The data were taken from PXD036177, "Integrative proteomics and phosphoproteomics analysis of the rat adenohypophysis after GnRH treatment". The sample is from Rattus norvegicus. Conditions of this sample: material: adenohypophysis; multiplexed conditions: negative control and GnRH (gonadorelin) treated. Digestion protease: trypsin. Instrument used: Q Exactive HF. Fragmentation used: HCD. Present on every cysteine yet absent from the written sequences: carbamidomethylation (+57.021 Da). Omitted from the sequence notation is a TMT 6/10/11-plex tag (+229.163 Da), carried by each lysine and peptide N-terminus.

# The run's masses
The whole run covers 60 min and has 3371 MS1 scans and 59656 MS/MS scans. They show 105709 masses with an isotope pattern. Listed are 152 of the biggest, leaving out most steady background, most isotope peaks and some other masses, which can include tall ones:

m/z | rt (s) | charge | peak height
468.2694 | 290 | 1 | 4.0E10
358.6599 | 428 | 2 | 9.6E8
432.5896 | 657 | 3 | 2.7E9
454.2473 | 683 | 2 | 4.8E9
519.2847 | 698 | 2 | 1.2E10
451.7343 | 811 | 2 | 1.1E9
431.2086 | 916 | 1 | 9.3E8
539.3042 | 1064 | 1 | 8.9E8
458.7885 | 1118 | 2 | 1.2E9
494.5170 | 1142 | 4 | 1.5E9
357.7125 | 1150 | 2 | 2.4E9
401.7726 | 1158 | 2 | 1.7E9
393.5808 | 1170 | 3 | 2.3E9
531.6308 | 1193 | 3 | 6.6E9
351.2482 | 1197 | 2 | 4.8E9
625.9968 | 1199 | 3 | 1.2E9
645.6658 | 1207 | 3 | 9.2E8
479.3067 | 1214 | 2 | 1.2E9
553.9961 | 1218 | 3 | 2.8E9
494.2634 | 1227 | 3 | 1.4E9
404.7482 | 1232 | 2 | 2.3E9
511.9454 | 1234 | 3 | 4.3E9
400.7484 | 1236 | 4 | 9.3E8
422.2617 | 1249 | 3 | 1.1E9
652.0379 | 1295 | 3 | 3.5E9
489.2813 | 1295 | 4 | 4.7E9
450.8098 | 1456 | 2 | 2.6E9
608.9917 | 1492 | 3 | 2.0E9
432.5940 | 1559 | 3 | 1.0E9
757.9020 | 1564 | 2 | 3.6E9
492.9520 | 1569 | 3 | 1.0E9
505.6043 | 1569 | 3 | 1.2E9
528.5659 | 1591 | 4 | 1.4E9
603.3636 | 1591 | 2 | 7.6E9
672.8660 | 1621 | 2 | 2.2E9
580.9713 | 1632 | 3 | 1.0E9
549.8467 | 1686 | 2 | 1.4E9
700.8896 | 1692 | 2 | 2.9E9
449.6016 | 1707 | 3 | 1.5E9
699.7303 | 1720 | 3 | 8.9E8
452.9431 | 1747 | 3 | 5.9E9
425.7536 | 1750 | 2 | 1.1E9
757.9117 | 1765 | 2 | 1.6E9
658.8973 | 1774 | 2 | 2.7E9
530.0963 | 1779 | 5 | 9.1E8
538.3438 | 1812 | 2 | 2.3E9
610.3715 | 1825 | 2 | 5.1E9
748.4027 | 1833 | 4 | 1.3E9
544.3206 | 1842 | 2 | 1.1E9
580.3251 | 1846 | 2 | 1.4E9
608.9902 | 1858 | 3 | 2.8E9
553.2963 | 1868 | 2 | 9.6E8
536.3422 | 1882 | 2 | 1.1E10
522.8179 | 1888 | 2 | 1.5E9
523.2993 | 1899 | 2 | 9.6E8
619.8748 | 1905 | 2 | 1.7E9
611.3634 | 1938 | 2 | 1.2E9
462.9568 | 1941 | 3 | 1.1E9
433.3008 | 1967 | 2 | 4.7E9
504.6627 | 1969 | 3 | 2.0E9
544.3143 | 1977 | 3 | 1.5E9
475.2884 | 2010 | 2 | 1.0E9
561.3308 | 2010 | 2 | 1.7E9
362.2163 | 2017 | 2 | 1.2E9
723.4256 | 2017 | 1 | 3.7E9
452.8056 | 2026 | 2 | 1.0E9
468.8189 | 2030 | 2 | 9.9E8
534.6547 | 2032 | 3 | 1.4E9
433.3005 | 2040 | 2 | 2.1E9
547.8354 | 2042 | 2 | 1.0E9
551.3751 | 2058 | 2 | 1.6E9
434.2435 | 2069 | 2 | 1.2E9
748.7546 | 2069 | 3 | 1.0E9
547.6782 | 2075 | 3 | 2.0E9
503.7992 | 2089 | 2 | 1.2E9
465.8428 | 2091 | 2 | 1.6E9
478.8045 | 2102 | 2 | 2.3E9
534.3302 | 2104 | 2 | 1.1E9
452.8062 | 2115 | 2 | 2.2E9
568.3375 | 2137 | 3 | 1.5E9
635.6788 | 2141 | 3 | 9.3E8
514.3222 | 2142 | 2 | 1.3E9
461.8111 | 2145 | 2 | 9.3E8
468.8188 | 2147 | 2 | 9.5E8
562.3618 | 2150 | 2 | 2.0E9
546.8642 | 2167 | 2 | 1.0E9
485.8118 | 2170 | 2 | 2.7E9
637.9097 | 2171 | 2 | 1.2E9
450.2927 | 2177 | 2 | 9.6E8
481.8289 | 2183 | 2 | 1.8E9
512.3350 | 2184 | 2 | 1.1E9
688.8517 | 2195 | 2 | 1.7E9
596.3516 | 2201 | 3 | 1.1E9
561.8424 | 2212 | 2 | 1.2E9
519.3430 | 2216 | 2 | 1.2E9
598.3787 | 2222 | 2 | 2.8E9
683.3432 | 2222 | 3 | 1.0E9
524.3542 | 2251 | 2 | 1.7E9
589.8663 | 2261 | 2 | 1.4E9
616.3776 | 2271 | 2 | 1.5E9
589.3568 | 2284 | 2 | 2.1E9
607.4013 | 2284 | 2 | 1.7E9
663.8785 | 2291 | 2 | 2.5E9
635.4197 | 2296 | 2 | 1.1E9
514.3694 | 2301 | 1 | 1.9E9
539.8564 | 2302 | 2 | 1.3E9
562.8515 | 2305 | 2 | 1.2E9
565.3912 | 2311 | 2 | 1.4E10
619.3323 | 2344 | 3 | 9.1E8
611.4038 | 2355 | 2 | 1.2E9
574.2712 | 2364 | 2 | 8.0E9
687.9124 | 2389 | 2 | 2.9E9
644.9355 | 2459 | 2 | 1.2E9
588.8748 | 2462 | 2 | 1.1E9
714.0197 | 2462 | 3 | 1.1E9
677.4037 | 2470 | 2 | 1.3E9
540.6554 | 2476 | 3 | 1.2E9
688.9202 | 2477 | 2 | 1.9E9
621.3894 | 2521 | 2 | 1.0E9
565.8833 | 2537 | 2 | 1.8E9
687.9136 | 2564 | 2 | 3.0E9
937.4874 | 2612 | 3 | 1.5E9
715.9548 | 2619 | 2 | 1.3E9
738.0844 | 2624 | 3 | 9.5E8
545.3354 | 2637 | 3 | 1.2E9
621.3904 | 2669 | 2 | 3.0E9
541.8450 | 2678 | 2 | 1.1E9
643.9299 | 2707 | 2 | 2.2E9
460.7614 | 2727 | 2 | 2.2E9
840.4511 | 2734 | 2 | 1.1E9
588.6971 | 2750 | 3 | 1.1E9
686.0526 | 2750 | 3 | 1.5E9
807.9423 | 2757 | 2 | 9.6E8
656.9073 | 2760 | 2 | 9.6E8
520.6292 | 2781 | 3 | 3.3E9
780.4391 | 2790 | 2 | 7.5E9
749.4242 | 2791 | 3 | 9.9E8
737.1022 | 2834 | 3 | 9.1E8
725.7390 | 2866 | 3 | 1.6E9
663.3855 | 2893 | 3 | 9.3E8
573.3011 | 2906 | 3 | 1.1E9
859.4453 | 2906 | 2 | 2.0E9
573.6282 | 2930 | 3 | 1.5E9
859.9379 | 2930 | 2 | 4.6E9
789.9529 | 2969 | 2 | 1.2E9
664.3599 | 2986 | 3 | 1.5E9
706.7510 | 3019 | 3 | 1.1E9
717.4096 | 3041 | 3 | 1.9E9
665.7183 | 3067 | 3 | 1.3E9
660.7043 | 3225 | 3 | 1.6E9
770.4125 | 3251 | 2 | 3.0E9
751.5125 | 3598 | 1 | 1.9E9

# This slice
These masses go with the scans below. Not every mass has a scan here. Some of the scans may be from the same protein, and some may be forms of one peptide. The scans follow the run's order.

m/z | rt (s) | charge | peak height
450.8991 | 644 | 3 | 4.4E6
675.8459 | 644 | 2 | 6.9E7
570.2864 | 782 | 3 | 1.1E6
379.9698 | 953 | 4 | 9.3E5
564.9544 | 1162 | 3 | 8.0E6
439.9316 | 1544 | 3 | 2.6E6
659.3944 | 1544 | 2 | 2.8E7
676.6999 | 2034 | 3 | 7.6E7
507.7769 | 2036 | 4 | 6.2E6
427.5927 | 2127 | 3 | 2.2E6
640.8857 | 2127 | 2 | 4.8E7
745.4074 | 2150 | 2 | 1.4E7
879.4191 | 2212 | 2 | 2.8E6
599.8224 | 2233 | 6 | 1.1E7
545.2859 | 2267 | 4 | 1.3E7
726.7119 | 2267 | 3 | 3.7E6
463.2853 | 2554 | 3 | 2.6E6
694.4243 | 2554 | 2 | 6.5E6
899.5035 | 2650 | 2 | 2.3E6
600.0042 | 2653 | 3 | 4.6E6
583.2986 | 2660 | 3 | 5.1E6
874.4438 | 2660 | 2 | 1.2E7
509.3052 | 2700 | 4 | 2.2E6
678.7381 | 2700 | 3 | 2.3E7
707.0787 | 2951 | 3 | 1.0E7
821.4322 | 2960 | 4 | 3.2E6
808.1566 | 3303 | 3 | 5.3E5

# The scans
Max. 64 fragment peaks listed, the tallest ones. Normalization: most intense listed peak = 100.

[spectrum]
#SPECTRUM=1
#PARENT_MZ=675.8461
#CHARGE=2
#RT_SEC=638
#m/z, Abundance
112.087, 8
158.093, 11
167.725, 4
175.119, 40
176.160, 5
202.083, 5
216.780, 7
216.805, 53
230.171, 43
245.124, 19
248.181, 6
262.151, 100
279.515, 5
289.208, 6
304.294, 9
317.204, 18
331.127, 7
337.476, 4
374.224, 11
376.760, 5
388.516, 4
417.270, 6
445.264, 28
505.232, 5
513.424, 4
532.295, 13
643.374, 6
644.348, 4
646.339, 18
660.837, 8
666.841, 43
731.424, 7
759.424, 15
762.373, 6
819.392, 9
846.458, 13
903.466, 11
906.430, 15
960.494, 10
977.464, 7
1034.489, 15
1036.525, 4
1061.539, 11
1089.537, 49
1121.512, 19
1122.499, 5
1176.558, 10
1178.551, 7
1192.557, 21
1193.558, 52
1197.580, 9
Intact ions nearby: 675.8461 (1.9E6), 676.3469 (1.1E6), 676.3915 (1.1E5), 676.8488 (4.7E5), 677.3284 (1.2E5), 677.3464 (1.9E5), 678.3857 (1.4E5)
Top hit: SGASGGLSGGESR
Estimated confidence: 0.99
What each peak is:
- 262.151: y2
- 1089.537: b11
- 666.841: precursor-H2O^2
- 230.171: cleaved tag
- 175.119: y1
- 445.264: b3
- 245.124: y2-NH3
- 317.204: b1
- 646.339: b6
- 1034.489: y12
- 759.424: b7
- 906.430: y10
- 532.295: b4
- 846.458: b8
- 374.224: b2
- 158.093: y1-NH3
- 903.466: b9
- 1061.539: a11
- 960.494: b10
- 1176.558: b12
- 819.392: y9
- 112.087: imm(R-NH3)
- 731.424: a7
- 331.127: internal SGGE
- 977.464: y11
- 289.208: a1
- 417.270: a3
- 762.373: y8
- 202.083: internal SGG
- 505.232: y5

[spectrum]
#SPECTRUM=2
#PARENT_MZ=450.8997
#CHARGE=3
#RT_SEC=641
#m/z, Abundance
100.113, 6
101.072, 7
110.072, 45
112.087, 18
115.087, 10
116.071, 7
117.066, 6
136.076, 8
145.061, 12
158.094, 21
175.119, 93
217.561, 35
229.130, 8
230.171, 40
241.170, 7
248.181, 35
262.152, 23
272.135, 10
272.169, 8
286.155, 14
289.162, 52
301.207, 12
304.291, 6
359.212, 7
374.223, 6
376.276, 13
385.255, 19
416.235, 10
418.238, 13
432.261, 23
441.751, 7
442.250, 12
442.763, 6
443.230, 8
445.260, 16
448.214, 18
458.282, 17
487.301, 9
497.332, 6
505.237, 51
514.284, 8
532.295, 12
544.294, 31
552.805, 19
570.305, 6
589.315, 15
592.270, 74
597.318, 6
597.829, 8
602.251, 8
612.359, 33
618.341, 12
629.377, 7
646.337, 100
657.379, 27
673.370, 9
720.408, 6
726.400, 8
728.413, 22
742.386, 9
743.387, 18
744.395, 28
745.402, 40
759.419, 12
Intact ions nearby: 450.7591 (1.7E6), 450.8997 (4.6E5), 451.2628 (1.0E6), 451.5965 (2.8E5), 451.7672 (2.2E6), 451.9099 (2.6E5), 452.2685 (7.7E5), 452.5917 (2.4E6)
Same neutral mass as scan 1, at another charge and at about the same time. Recurring here: that scan's b2, b3, b4, b6, b7, y1, y2 and y5.
Top hit: SGASGGLSGGESR
Estimated confidence: 0.99
What each peak is:
- 646.337: b6
- 175.119: y1
- 592.270: y6
- 505.237: y5
- 230.171: cleaved tag
- 262.152: y2
- 158.094: y1-NH3
- 448.214: y4
- 112.087: imm(R-NH3)
- 445.260: b3
- 589.315: b5
- 759.419: b7
- 532.295: b4
- 618.341: a6
- 514.284: b4-H2O
- 374.223: b2

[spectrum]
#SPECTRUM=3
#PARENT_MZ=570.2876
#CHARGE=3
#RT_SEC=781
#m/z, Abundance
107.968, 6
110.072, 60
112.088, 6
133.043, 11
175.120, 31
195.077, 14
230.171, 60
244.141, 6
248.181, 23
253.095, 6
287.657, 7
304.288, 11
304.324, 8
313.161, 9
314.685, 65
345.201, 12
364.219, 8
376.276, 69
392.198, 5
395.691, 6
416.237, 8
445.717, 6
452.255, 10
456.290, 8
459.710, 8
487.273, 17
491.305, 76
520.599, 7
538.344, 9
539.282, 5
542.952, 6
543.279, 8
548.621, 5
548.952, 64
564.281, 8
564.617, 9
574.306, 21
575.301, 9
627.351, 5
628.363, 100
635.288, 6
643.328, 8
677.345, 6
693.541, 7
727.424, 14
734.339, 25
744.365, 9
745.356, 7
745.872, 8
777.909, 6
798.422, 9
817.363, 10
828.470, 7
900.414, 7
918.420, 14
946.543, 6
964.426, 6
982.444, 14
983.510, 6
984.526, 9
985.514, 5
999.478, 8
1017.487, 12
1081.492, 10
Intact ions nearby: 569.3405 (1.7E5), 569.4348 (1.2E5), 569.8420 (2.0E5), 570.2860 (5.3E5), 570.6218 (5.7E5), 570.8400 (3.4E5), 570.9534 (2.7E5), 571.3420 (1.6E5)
Top hit: DAASCM(ox)TVHDK
Estimated confidence: 0.99
What each peak is:
- 628.363: y3
- 491.305: y2
- 376.276: y1
- 314.685: y3^2
- 548.952: precursor-CH4SO^3
- 230.171: cleaved tag
- 110.072: imm(H)
- 734.339: b5
- 574.306: b4
- 487.273: b3
- 918.420: b7-CH4SO
- 727.424: y4
- 345.201: b1
- 1017.487: b8-CH4SO
- 133.043: imm(C(cam))
- 1081.492: b8
- 564.617: precursor-NH3^3
- 416.237: b2
- 364.219: y4^2
- 564.281: precursor-H2O^3
- 828.470: y5
- 253.095: internal HD

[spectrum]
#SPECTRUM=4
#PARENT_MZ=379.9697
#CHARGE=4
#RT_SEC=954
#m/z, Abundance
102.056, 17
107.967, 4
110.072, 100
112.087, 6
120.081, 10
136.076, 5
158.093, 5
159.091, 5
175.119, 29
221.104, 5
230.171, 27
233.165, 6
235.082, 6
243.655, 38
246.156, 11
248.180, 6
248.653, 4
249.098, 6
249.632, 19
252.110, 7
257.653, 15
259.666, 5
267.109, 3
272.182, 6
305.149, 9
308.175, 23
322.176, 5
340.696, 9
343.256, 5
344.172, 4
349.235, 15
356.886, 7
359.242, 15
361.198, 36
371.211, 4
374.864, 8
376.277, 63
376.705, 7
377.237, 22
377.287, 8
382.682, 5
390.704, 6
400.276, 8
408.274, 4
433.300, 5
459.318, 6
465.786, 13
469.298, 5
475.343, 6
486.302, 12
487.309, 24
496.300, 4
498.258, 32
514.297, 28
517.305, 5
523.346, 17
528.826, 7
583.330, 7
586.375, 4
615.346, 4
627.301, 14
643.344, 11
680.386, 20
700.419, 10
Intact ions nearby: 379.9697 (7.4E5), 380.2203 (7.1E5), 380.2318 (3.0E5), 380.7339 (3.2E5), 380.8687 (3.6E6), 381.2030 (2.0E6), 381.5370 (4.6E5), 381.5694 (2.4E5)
Top hit: LGSVNHPSHLAR
Estimated confidence: 0.99
What each peak is:
- 110.072: imm(H)
- 175.119: y1
- 230.171: cleaved tag
- 487.309: b3
- 680.386: y6
- 359.242: y3
- 246.156: y2
- 700.419: b5
- 340.696: y6^2
- 400.276: b2
- 583.330: y5
- 112.087: imm(R-NH3)
- 459.318: a3
- 343.256: b1
- 158.093: y1-NH3
- 469.298: b3-H2O
- 586.375: b4
- 496.300: y4
- 248.653: y4^2

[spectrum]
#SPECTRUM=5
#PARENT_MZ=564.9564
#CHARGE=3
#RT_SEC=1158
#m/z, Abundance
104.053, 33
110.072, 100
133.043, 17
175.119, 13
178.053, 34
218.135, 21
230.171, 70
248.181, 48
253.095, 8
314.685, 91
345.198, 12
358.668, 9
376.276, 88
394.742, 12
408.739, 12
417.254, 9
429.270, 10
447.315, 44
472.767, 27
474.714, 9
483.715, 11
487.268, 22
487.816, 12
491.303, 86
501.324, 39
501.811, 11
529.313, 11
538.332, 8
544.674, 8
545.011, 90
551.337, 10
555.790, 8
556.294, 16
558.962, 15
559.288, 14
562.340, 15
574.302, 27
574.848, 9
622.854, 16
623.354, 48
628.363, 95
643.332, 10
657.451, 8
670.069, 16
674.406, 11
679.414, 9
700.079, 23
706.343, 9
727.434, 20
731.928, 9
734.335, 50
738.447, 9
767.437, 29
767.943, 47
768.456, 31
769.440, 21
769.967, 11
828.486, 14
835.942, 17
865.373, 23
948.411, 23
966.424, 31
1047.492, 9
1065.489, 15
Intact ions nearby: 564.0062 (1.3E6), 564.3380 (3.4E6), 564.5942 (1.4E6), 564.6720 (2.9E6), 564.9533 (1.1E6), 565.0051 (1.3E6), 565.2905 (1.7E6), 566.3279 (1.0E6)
Against scan 3, the neutral mass is about 15.99 Da lighter. Shared peaks include scan 3's b4, b5, y1, y2, y3, y3^2, y4 and y5. Moved by the same mass: scan 3's b8 to 1065.489.
Top hit: DAASCMTVHDK
Estimated confidence: 0.99
What each peak is:
- 110.072: imm(H)
- 628.363: y3
- 314.685: y3^2
- 376.276: y1
- 491.303: y2
- 230.171: cleaved tag
- 734.335: b5
- 104.053: imm(M)
- 966.424: b7
- 574.302: b4
- 948.411: b7-H2O
- 865.373: b6
- 487.268: b3
- 727.434: y4
- 133.043: imm(C(cam))
- 556.294: b4-H2O
- 1065.489: b8
- 828.486: y5
- 345.198: b1
- 706.343: a5
- 253.095: internal HD

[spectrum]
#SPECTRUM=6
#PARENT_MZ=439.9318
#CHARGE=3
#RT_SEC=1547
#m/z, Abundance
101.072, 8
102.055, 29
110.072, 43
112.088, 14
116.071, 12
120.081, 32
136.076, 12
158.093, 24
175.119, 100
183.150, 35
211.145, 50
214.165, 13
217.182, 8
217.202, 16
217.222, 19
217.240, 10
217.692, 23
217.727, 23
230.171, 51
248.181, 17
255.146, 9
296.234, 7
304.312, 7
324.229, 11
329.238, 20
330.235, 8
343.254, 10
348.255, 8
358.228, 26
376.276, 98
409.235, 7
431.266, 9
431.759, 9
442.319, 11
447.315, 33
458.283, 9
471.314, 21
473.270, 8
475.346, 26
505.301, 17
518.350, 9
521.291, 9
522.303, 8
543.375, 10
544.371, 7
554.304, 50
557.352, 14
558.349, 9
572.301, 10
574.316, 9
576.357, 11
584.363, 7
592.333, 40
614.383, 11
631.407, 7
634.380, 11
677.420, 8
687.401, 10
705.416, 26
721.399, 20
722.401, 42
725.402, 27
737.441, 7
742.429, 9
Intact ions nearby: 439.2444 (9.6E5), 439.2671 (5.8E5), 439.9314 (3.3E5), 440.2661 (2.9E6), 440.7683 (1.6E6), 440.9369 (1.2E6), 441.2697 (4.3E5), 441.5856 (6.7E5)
Top hit: VLDGQEAK
Estimated confidence: 0.99
What each peak is:
- 376.276: y1
- 230.171: cleaved tag
- 447.315: y2
- 102.055: imm(E)
- 725.402: b5-NH3
- 329.238: b1
- 557.352: b3
- 576.357: y3
- 442.319: b2
- 614.383: b4
- 742.429: b5
- 558.349: y3-H2O
- 101.072: imm(Q)

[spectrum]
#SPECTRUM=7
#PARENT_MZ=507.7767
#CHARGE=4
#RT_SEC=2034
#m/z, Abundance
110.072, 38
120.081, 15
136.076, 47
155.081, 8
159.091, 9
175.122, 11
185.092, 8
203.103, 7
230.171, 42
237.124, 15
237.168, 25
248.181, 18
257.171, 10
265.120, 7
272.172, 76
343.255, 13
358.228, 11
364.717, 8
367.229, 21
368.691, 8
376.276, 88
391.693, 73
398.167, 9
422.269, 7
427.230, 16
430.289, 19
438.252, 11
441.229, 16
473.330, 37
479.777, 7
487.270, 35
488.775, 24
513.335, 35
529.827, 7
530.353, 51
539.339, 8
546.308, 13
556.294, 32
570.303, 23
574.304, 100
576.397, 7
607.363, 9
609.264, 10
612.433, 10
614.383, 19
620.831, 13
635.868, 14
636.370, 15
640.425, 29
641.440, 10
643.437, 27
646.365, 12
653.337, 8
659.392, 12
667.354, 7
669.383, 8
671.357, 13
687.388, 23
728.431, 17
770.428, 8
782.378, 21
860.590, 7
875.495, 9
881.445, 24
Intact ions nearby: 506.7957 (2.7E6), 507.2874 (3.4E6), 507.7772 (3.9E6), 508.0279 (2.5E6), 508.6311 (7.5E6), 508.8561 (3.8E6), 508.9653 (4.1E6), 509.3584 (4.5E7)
Top hit: GAESITTYTFNTHK
Estimated confidence: 0.99
What each peak is:
- 574.304: b4
- 376.276: y1
- 136.076: imm(Y)
- 230.171: cleaved tag
- 110.072: imm(H)
- 513.335: y2
- 487.270: b3
- 556.294: b4-H2O
- 488.775: y6^2
- 687.388: b5
- 570.303: y7^2
- 614.383: y3
- 728.431: y4
- 120.081: imm(F)
- 237.124: internal TY-CO
- 620.831: y8^2
- 546.308: a4
- 671.357: y9^2
- 659.392: a5
- 358.228: b2
- 438.252: y5^2
- 257.171: y2^2
- 875.495: y5
- 770.428: b6-H2O
- 364.717: y4^2
- 185.092: internal TT-H2O
- 669.383: b5-H2O
- 265.120: internal TY
- 203.103: internal TT

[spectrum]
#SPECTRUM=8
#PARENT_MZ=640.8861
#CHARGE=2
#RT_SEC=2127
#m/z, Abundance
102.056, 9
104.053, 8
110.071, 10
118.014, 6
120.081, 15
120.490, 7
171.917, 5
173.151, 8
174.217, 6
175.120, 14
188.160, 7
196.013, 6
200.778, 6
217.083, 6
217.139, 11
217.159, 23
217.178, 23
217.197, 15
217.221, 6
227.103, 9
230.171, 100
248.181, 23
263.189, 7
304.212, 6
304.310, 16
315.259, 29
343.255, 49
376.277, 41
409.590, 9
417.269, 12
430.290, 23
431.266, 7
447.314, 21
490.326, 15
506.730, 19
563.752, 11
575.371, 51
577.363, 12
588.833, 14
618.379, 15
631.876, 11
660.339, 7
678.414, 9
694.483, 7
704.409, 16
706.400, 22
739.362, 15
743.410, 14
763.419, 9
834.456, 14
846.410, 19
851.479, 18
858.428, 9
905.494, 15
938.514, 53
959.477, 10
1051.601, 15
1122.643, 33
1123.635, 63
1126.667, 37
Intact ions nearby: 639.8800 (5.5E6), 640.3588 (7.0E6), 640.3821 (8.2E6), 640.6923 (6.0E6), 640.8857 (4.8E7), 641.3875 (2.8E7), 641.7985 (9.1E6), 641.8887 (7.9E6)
Top hit: LSFEGAAK
Estimated confidence: 0.99
What each peak is:
- 230.171: cleaved tag
- 938.514: y7
- 575.371: y4
- 343.255: b1
- 376.277: y1
- 315.259: a1
- 430.290: b2
- 706.400: b4
- 447.314: y2
- 851.479: y6
- 704.409: y5
- 120.081: imm(F)
- 905.494: b7
- 834.456: b6
- 631.876: precursor-H2O^2
- 763.419: b5
- 102.056: imm(E)

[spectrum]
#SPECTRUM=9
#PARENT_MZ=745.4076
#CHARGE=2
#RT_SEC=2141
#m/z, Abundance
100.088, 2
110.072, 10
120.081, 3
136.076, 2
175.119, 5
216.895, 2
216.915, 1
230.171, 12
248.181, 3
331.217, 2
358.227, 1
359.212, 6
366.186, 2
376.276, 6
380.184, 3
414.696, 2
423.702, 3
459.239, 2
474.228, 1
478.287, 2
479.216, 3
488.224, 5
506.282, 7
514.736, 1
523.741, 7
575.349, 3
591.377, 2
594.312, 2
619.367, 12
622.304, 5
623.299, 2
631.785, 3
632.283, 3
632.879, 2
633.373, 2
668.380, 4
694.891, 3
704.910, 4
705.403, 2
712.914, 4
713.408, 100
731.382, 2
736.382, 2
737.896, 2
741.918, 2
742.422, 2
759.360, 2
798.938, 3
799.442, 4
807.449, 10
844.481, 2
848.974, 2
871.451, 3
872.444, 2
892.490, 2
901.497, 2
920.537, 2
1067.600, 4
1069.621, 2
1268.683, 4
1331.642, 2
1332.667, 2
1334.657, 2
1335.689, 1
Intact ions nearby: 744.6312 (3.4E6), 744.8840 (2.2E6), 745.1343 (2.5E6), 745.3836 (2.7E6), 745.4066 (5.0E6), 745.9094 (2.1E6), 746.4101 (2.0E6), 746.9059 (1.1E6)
Top hit: EFLPQGPVAM(ox)R
Estimated confidence: 0.99
What each peak is:
- 713.408: precursor-CH4SO^2
- 619.367: b3
- 230.171: cleaved tag
- 807.449: y8-CH4SO
- 506.282: b2
- 359.212: b1
- 175.119: y1
- 1067.600: y10-CH4SO
- 871.451: y8
- 120.081: imm(F)
- 844.481: b5
- 920.537: y9-CH4SO
- 901.497: b6
- 331.217: a1
- 591.377: a3
- 478.287: a2

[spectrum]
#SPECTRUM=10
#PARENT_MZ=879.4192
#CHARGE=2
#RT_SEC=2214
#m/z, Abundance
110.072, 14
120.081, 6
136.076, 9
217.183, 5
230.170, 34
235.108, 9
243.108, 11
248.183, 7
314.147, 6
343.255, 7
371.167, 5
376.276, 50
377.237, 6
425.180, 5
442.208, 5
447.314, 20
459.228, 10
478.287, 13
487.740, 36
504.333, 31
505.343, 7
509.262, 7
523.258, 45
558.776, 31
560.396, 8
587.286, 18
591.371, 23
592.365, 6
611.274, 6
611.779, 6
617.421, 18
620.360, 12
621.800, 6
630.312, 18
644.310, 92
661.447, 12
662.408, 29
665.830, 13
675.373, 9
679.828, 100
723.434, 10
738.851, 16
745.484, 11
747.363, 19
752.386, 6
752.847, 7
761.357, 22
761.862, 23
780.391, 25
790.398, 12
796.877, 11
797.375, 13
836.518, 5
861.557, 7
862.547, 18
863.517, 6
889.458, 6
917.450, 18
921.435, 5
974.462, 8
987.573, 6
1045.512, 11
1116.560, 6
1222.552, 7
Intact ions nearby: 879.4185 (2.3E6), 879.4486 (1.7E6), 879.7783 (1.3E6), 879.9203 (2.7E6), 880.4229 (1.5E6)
Top hit: GYGLCHGAAGNAYAF
Estimated confidence: 0.99
What each peak is:
- 679.828: b12^2
- 644.310: b11^2
- 523.258: b8^2
- 487.740: b7^2
- 230.170: cleaved tag
- 558.776: b9^2
- 780.391: b5
- 761.862: b13^2 M+1
- 761.357: b13^2
- 917.450: b6
- 587.286: b10^2
- 110.072: imm(H)
- 797.375: b14^2 M+1
- 620.360: b4
- 243.108: internal AGN
- 1045.512: b8
- 796.877: b14^2
- 136.076: imm(Y)
- 235.108: internal AY
- 752.847: b13-NH3^2
- 314.147: internal AAGN
- 889.458: a6
- 120.081: imm(F)
- 592.365: a4

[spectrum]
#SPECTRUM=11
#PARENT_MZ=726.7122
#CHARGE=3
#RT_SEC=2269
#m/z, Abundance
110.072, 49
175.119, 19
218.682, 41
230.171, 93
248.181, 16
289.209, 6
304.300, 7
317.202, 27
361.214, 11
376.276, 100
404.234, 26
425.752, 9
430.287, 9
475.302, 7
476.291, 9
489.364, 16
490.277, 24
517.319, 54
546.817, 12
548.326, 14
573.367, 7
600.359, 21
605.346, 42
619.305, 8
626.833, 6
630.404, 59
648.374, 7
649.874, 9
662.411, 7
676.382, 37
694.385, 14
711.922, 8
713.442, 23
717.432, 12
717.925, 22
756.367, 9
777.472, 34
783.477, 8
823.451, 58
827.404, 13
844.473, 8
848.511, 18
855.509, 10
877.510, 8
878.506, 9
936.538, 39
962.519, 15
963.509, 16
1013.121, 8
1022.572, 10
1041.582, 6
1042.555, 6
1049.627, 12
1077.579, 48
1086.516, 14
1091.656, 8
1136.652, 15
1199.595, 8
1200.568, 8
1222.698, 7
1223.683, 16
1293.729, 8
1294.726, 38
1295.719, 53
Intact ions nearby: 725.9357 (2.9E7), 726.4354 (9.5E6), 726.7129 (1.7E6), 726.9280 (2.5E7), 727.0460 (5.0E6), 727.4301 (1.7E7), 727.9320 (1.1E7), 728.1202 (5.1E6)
Top hit: DLAALHEICVAHSDELR
Estimated confidence: 0.99
What each peak is:
- 230.171: cleaved tag
- 110.072: imm(H)
- 317.202: a1
- 490.277: b7^2
- 713.442: b5
- 600.359: b4
- 175.119: y1
- 1086.516: y9
- 827.404: y7
- 546.817: b8^2
- 430.287: a2
- 756.367: y6
- 425.752: b6^2
- 619.305: y5
- 1199.595: y10
- 626.833: b9^2
Probably co-isolated: SSIIFAGGDK [z=2] - y1 376.276, b2 404.234, b3 517.319, y3 548.326, y4 605.346, b4 630.404, y5 676.382, b5 777.472, y6 823.451, b6 848.511, y7 936.538, y8 1049.627, b9 1077.579, y9 1136.652

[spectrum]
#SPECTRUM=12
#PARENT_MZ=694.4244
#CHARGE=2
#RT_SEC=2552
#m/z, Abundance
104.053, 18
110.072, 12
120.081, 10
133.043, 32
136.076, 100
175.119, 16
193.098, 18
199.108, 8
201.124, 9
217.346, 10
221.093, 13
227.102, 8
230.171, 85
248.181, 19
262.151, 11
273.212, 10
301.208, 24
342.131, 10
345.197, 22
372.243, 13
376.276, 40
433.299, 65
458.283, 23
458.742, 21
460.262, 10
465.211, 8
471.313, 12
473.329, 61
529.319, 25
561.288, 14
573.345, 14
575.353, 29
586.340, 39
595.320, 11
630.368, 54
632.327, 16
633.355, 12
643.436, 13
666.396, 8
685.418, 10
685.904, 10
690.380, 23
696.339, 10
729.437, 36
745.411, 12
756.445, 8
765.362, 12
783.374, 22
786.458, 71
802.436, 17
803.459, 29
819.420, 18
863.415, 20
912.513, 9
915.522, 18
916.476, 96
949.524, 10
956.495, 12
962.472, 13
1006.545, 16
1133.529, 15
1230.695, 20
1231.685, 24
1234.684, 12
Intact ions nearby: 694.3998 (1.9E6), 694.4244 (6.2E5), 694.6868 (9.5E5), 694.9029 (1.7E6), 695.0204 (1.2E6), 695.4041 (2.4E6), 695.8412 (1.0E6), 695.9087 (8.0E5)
Top hit: AMEAIGLPK
Estimated confidence: 0.99
What each peak is:
- 230.171: cleaved tag
- 473.329: y2
- 376.276: y1
- 301.208: b1
- 915.522: b7
- 104.053: imm(M)
- 802.436: b6
- 632.327: b4
- 561.288: b3
- 643.436: y4
- 745.411: b5
- 273.212: a1
- 685.418: precursor-H2O^2
- 685.904: precursor-NH3^2
Probably co-isolated: ETLGVGYGCPEDSLISR [z=3] - y1 175.119, y2 262.151, b2 460.262, b3 573.345, y5 575.353, b4 630.368, y6 690.380, b5 729.437, b6 786.458, y7 819.420, y8 916.476, b7 949.524, b8 1006.545, y10 1133.529

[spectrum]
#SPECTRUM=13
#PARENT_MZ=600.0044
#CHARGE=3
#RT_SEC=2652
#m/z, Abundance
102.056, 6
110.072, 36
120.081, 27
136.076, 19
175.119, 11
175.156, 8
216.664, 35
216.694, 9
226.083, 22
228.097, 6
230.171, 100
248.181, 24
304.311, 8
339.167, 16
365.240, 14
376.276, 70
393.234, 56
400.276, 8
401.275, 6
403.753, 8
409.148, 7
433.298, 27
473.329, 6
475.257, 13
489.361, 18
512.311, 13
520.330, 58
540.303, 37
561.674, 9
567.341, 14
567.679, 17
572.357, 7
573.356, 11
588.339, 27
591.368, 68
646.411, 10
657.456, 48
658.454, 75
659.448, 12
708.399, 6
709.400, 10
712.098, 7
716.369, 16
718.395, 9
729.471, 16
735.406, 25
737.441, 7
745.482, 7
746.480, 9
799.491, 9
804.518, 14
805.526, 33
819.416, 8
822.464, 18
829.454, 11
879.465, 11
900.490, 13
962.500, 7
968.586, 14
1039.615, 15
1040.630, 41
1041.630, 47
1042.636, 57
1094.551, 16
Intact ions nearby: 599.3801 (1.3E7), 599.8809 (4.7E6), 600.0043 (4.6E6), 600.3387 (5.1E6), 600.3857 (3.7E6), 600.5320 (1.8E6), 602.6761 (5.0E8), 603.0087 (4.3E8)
Top hit: NMLFSGTNIASGK
Estimated confidence: 0.99
What each peak is:
- 230.171: cleaved tag
- 376.276: y1
- 591.368: y4
- 520.330: y3
- 588.339: b3
- 433.298: y2
- 120.081: imm(F)
- 735.406: b4
- 1094.551: b8
- 475.257: b2
- 879.465: b6
- 573.356: y4-H2O
- 962.500: b7-H2O

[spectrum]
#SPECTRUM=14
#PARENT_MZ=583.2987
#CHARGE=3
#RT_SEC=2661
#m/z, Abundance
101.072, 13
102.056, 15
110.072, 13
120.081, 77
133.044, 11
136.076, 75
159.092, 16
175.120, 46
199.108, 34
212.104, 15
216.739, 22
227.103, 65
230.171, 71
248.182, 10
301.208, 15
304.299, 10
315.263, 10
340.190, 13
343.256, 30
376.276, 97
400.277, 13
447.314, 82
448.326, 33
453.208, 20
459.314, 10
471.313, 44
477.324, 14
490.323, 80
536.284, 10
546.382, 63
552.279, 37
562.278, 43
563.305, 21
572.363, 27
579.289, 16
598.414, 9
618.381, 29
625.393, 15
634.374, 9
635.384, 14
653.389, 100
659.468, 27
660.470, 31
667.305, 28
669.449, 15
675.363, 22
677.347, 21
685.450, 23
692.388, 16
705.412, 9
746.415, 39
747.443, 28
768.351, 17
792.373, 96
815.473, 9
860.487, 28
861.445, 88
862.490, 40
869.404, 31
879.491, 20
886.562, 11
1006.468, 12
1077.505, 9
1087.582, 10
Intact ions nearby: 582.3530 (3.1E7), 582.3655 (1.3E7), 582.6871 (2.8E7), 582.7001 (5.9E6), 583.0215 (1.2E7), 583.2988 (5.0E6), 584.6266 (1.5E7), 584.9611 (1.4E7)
Top hit: IFYPETTDVYDR
Estimated confidence: 0.99
What each peak is:
- 653.389: b3
- 490.323: b2
- 120.081: imm(F)
- 136.076: imm(Y)
- 230.171: cleaved tag
- 175.120: y1
- 552.279: y4
- 869.404: y7
- 343.256: b1
- 667.305: y5
- 453.208: y3
- 879.491: b5
- 768.351: y6
- 625.393: a3
- 102.056: imm(E)
- 635.384: b3-H2O
- 315.263: a1
- 1077.505: y9-H2O
Probably co-isolated: GIAFQNPEIVAK [z=3] - y1 376.276, b2 400.277, y2 447.314, b3 471.313, y3 546.382, b4 618.381, y4 659.468, b6 860.487

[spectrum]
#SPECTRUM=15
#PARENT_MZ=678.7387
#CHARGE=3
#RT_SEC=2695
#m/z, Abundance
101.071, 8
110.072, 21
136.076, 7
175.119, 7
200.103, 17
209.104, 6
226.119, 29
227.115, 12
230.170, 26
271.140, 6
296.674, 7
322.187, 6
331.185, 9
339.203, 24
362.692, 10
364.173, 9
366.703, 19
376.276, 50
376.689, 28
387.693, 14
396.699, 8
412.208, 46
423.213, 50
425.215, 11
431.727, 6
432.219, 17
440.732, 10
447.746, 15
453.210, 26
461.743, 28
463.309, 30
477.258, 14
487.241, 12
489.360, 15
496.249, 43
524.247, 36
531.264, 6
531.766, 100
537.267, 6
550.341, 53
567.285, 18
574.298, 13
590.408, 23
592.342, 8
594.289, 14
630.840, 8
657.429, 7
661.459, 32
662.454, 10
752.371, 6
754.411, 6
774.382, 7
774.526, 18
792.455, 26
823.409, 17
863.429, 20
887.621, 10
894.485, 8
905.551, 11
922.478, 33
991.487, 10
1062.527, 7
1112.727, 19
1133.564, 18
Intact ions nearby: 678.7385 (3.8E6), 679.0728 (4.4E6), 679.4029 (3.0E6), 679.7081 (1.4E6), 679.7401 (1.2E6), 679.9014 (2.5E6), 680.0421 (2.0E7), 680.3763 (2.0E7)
Top hit: AGPHCAVPQLIATLK
Estimated confidence: 0.99
What each peak is:
- 376.276: y1
- 412.208: b6^2
- 922.478: b7
- 461.743: b7^2
- 376.689: b5^2
- 230.170: cleaved tag
- 339.203: internal PQL
- 590.408: y3
- 110.072: imm(H)
- 1112.727: y8
- 774.526: y5
- 823.409: b6
- 489.360: y2
- 574.298: b9^2
- 887.621: y6
- 101.071: imm(Q)
- 894.485: a7
- 592.342: b4
- 630.840: b10^2
- 296.674: b4^2
- 752.371: b5

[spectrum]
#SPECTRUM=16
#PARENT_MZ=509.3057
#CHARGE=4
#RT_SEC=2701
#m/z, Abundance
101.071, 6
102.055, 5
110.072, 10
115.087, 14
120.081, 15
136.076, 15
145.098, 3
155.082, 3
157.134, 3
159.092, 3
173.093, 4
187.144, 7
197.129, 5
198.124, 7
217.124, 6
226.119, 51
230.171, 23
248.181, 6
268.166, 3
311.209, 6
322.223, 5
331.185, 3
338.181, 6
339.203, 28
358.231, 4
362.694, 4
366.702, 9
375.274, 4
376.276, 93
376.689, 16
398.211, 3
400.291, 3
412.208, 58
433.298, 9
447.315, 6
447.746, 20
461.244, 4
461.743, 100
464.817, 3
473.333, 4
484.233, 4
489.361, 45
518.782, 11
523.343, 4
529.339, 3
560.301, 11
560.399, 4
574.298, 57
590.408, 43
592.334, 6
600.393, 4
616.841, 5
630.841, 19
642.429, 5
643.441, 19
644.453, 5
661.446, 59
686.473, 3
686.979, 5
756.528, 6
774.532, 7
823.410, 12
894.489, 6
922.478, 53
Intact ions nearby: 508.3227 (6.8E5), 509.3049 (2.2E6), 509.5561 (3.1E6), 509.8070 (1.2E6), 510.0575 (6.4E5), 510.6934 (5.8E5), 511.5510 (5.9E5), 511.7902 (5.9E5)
The same neutral mass as scan 15, at another charge and at about the same time. Recurring here: that scan's b7, b7^2, b9^2, b10^2, y1, y2, y3 and y5.
Top hit: AGPHCAVPQLIATLK
Estimated confidence: 0.99
What each peak is:
- 461.743: b7^2
- 376.276: y1
- 661.446: y4
- 412.208: b6^2
- 574.298: b9^2
- 922.478: b7
- 226.119: internal PQ
- 489.361: y2
- 590.408: y3
- 339.203: internal PQL
- 230.171: cleaved tag
- 643.441: y4-H2O
- 630.841: b10^2
- 376.689: b5^2
- 823.410: b6
- 110.072: imm(H)
- 198.124: internal PQ-CO
- 774.532: y5
- 101.071: imm(Q)
- 894.489: a7
- 322.223: y4-H2O^2
- 197.129: internal VP
- 358.231: b2
- 173.093: internal AT
- 155.082: internal GP
- 268.166: internal AVP
- 145.098: internal AT-CO

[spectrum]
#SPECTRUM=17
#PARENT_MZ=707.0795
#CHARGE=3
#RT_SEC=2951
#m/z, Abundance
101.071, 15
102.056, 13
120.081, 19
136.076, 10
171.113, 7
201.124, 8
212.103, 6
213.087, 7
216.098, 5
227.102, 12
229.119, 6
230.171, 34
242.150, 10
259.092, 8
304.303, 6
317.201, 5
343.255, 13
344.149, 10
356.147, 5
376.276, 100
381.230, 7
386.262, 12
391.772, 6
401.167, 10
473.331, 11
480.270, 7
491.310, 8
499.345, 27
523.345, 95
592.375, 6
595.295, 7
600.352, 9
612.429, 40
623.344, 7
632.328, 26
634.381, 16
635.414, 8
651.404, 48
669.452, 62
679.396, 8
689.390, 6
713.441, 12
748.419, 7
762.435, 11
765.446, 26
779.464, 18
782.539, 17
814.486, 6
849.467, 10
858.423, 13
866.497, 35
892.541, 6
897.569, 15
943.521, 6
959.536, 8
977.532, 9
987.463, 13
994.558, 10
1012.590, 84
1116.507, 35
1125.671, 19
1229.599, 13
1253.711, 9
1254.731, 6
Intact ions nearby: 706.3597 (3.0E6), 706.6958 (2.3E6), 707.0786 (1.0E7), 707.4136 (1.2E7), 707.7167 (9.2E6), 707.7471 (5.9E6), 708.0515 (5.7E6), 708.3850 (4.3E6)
Top hit: GVLLGIDDLQTNQFK
Estimated confidence: 0.99
What each peak is:
- 376.276: y1
- 523.345: y2
- 1012.590: b8
- 669.452: b5
- 651.404: y3
- 612.429: b4
- 866.497: y5
- 230.171: cleaved tag
- 499.345: b3
- 765.446: y4
- 120.081: imm(F)
- 1125.671: b9
- 782.539: b6
- 634.381: y3-NH3
- 897.569: b7
- 101.071: imm(Q)
- 386.262: b2
- 242.150: internal LQ
- 401.167: internal GIDD
- 994.558: y6
- 849.467: y5-NH3
- 977.532: y6-NH3
- 201.124: internal ID-CO
- 171.113: internal LG
- 748.419: y4-NH3
- 229.119: internal ID
- 216.098: internal TN

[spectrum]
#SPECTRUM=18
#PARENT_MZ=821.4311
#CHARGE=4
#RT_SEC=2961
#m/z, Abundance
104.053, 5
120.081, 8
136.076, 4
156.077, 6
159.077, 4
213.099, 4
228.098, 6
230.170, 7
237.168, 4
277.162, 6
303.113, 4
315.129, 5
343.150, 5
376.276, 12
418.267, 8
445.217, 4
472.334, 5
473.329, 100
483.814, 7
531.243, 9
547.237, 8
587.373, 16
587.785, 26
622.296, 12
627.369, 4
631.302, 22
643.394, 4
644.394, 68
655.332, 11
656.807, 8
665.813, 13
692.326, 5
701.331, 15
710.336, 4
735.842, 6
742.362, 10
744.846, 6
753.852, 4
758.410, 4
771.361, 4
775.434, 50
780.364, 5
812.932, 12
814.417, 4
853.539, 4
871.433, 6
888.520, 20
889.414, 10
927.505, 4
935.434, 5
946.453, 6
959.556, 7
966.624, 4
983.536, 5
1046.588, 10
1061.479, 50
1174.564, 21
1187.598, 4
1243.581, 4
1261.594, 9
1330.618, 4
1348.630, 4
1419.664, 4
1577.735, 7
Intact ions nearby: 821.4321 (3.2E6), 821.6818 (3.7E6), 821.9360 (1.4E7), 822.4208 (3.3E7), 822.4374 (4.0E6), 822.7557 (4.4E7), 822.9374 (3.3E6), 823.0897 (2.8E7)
Top hit: NQPGSTLMEILETPATEQQELEHTK
Estimated confidence: 0.60
What each peak is:
- 376.276: y1
- 230.170: cleaved tag
- 104.053: imm(M)
- 927.505: b7
- 1187.598: b9
- 814.417: b6
Probably co-isolated: YFDSFGDLSSASAIMGNPK [z=3] - y2 473.329, y3 587.373, y4 644.394, b3 655.332, b4 742.362, y5 775.434, y6 888.520, b6 946.453, y7 959.556, y8 1046.588, b7 1061.479, b8 1174.564, b9 1261.594, b10 1348.630, b11 1419.664, b13 1577.735

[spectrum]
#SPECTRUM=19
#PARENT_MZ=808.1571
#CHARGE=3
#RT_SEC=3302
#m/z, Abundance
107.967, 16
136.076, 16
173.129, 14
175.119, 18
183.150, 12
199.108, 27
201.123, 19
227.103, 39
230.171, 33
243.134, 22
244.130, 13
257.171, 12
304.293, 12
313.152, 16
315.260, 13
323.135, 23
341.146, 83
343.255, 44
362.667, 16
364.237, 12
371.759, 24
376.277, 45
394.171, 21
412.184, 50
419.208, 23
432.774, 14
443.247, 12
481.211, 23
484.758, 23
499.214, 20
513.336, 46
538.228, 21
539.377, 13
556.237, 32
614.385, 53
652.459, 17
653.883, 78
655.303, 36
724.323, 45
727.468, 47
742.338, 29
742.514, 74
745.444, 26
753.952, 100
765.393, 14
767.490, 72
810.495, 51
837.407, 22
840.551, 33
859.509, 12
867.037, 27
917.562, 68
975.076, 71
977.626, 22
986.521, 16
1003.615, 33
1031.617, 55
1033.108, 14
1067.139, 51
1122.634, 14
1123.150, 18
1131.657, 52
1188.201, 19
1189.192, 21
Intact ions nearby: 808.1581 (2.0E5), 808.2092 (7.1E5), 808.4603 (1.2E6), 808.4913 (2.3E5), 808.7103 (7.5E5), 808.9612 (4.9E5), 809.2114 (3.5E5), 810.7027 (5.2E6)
Top hit: LPVIDPISGNALYILTHK
Estimated confidence: 0.99
What each peak is:
- 767.490: b5
- 614.385: y3
- 727.468: y4
- 513.336: y2
- 376.277: y1
- 343.255: b1
- 1003.615: y6
- 230.171: cleaved tag
- 840.551: y5
- 977.626: b7
- 652.459: b4
- 136.076: imm(Y)
- 315.260: a1
- 539.377: b3
- 364.237: y4^2
- 257.171: y2^2

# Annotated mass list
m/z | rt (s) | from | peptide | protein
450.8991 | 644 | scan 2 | SGASGGLSGGESR | Cenpv
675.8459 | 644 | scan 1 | SGASGGLSGGESR | Cenpv
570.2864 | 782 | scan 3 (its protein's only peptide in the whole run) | DAASCM(ox)TVHDK | Vps41 (rests on one peptide)
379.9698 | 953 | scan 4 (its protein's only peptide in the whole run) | LGSVNHPSHLAR | Amacr (rests on one peptide)
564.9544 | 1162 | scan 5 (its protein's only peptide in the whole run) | DAASCMTVHDK | Vps41 (rests on one peptide)
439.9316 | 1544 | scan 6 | VLDGQEAK | Auh
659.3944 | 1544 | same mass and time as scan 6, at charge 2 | VLDGQEAK | Auh
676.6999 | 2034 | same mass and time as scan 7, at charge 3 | GAESITTYTFNTHK | Cenpv
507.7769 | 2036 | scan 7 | GAESITTYTFNTHK | Cenpv
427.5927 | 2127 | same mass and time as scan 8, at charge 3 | LSFEGAAK | Cenpv
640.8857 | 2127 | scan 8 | LSFEGAAK | Cenpv
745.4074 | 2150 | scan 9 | EFLPQGPVAM(ox)R | Auh
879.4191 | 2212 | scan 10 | GYGLCHGAAGNAYAF | Lancl1
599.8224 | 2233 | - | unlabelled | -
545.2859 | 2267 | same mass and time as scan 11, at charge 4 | DLAALHEICVAHSDELR | Rasa1
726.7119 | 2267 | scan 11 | DLAALHEICVAHSDELR | Rasa1
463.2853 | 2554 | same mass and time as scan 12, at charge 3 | AMEAIGLPK | Iqgap2
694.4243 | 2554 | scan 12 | AMEAIGLPK | Iqgap2
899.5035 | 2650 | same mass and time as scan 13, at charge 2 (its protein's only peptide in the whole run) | NMLFSGTNIASGK | Atp2a3 (rests on one peptide)
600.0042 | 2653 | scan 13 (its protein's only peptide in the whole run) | NMLFSGTNIASGK | Atp2a3 (rests on one peptide)
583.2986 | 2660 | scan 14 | IFYPETTDVYDR | Iqgap2
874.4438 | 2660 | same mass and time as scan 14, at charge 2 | IFYPETTDVYDR | Iqgap2
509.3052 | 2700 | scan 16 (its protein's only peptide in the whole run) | AGPHCAVPQLIATLK | Pf4 (rests on one peptide)
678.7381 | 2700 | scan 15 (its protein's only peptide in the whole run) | AGPHCAVPQLIATLK | Pf4 (rests on one peptide)
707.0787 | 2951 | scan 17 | GVLLGIDDLQTNQFK | Iqgap2
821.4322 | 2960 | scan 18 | NQPGSTLMEILETPATEQQELEHTK (uncertain) | Iqgap2, if the peptide is right
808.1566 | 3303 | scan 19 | LPVIDPISGNALYILTHK | a variant or close relative of Prkag1

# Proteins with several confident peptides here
- Scans 1, 2, 7 and 8: 3 peptides of Centromere protein V (Cenpv, D4A9A3). These scans cover residues 18-30, 102-109 and 172-185 of its 250 residues.
- Scans 6 and 9: 2 peptides of Methylglutaconyl-CoA hydratase, mitochondrial (Auh, F1LU71). These scans cover residues 218-225 and 253-263 of its 315 residues.
- Scans 12, 14 and 17: 3 peptides of IQ motif containing GTPase activating protein 2 (Iqgap2, A0A8I6AM38). These scans cover residues 119-139 and 1490-1504 of its 1575 residues. Scan 18 may belong here too.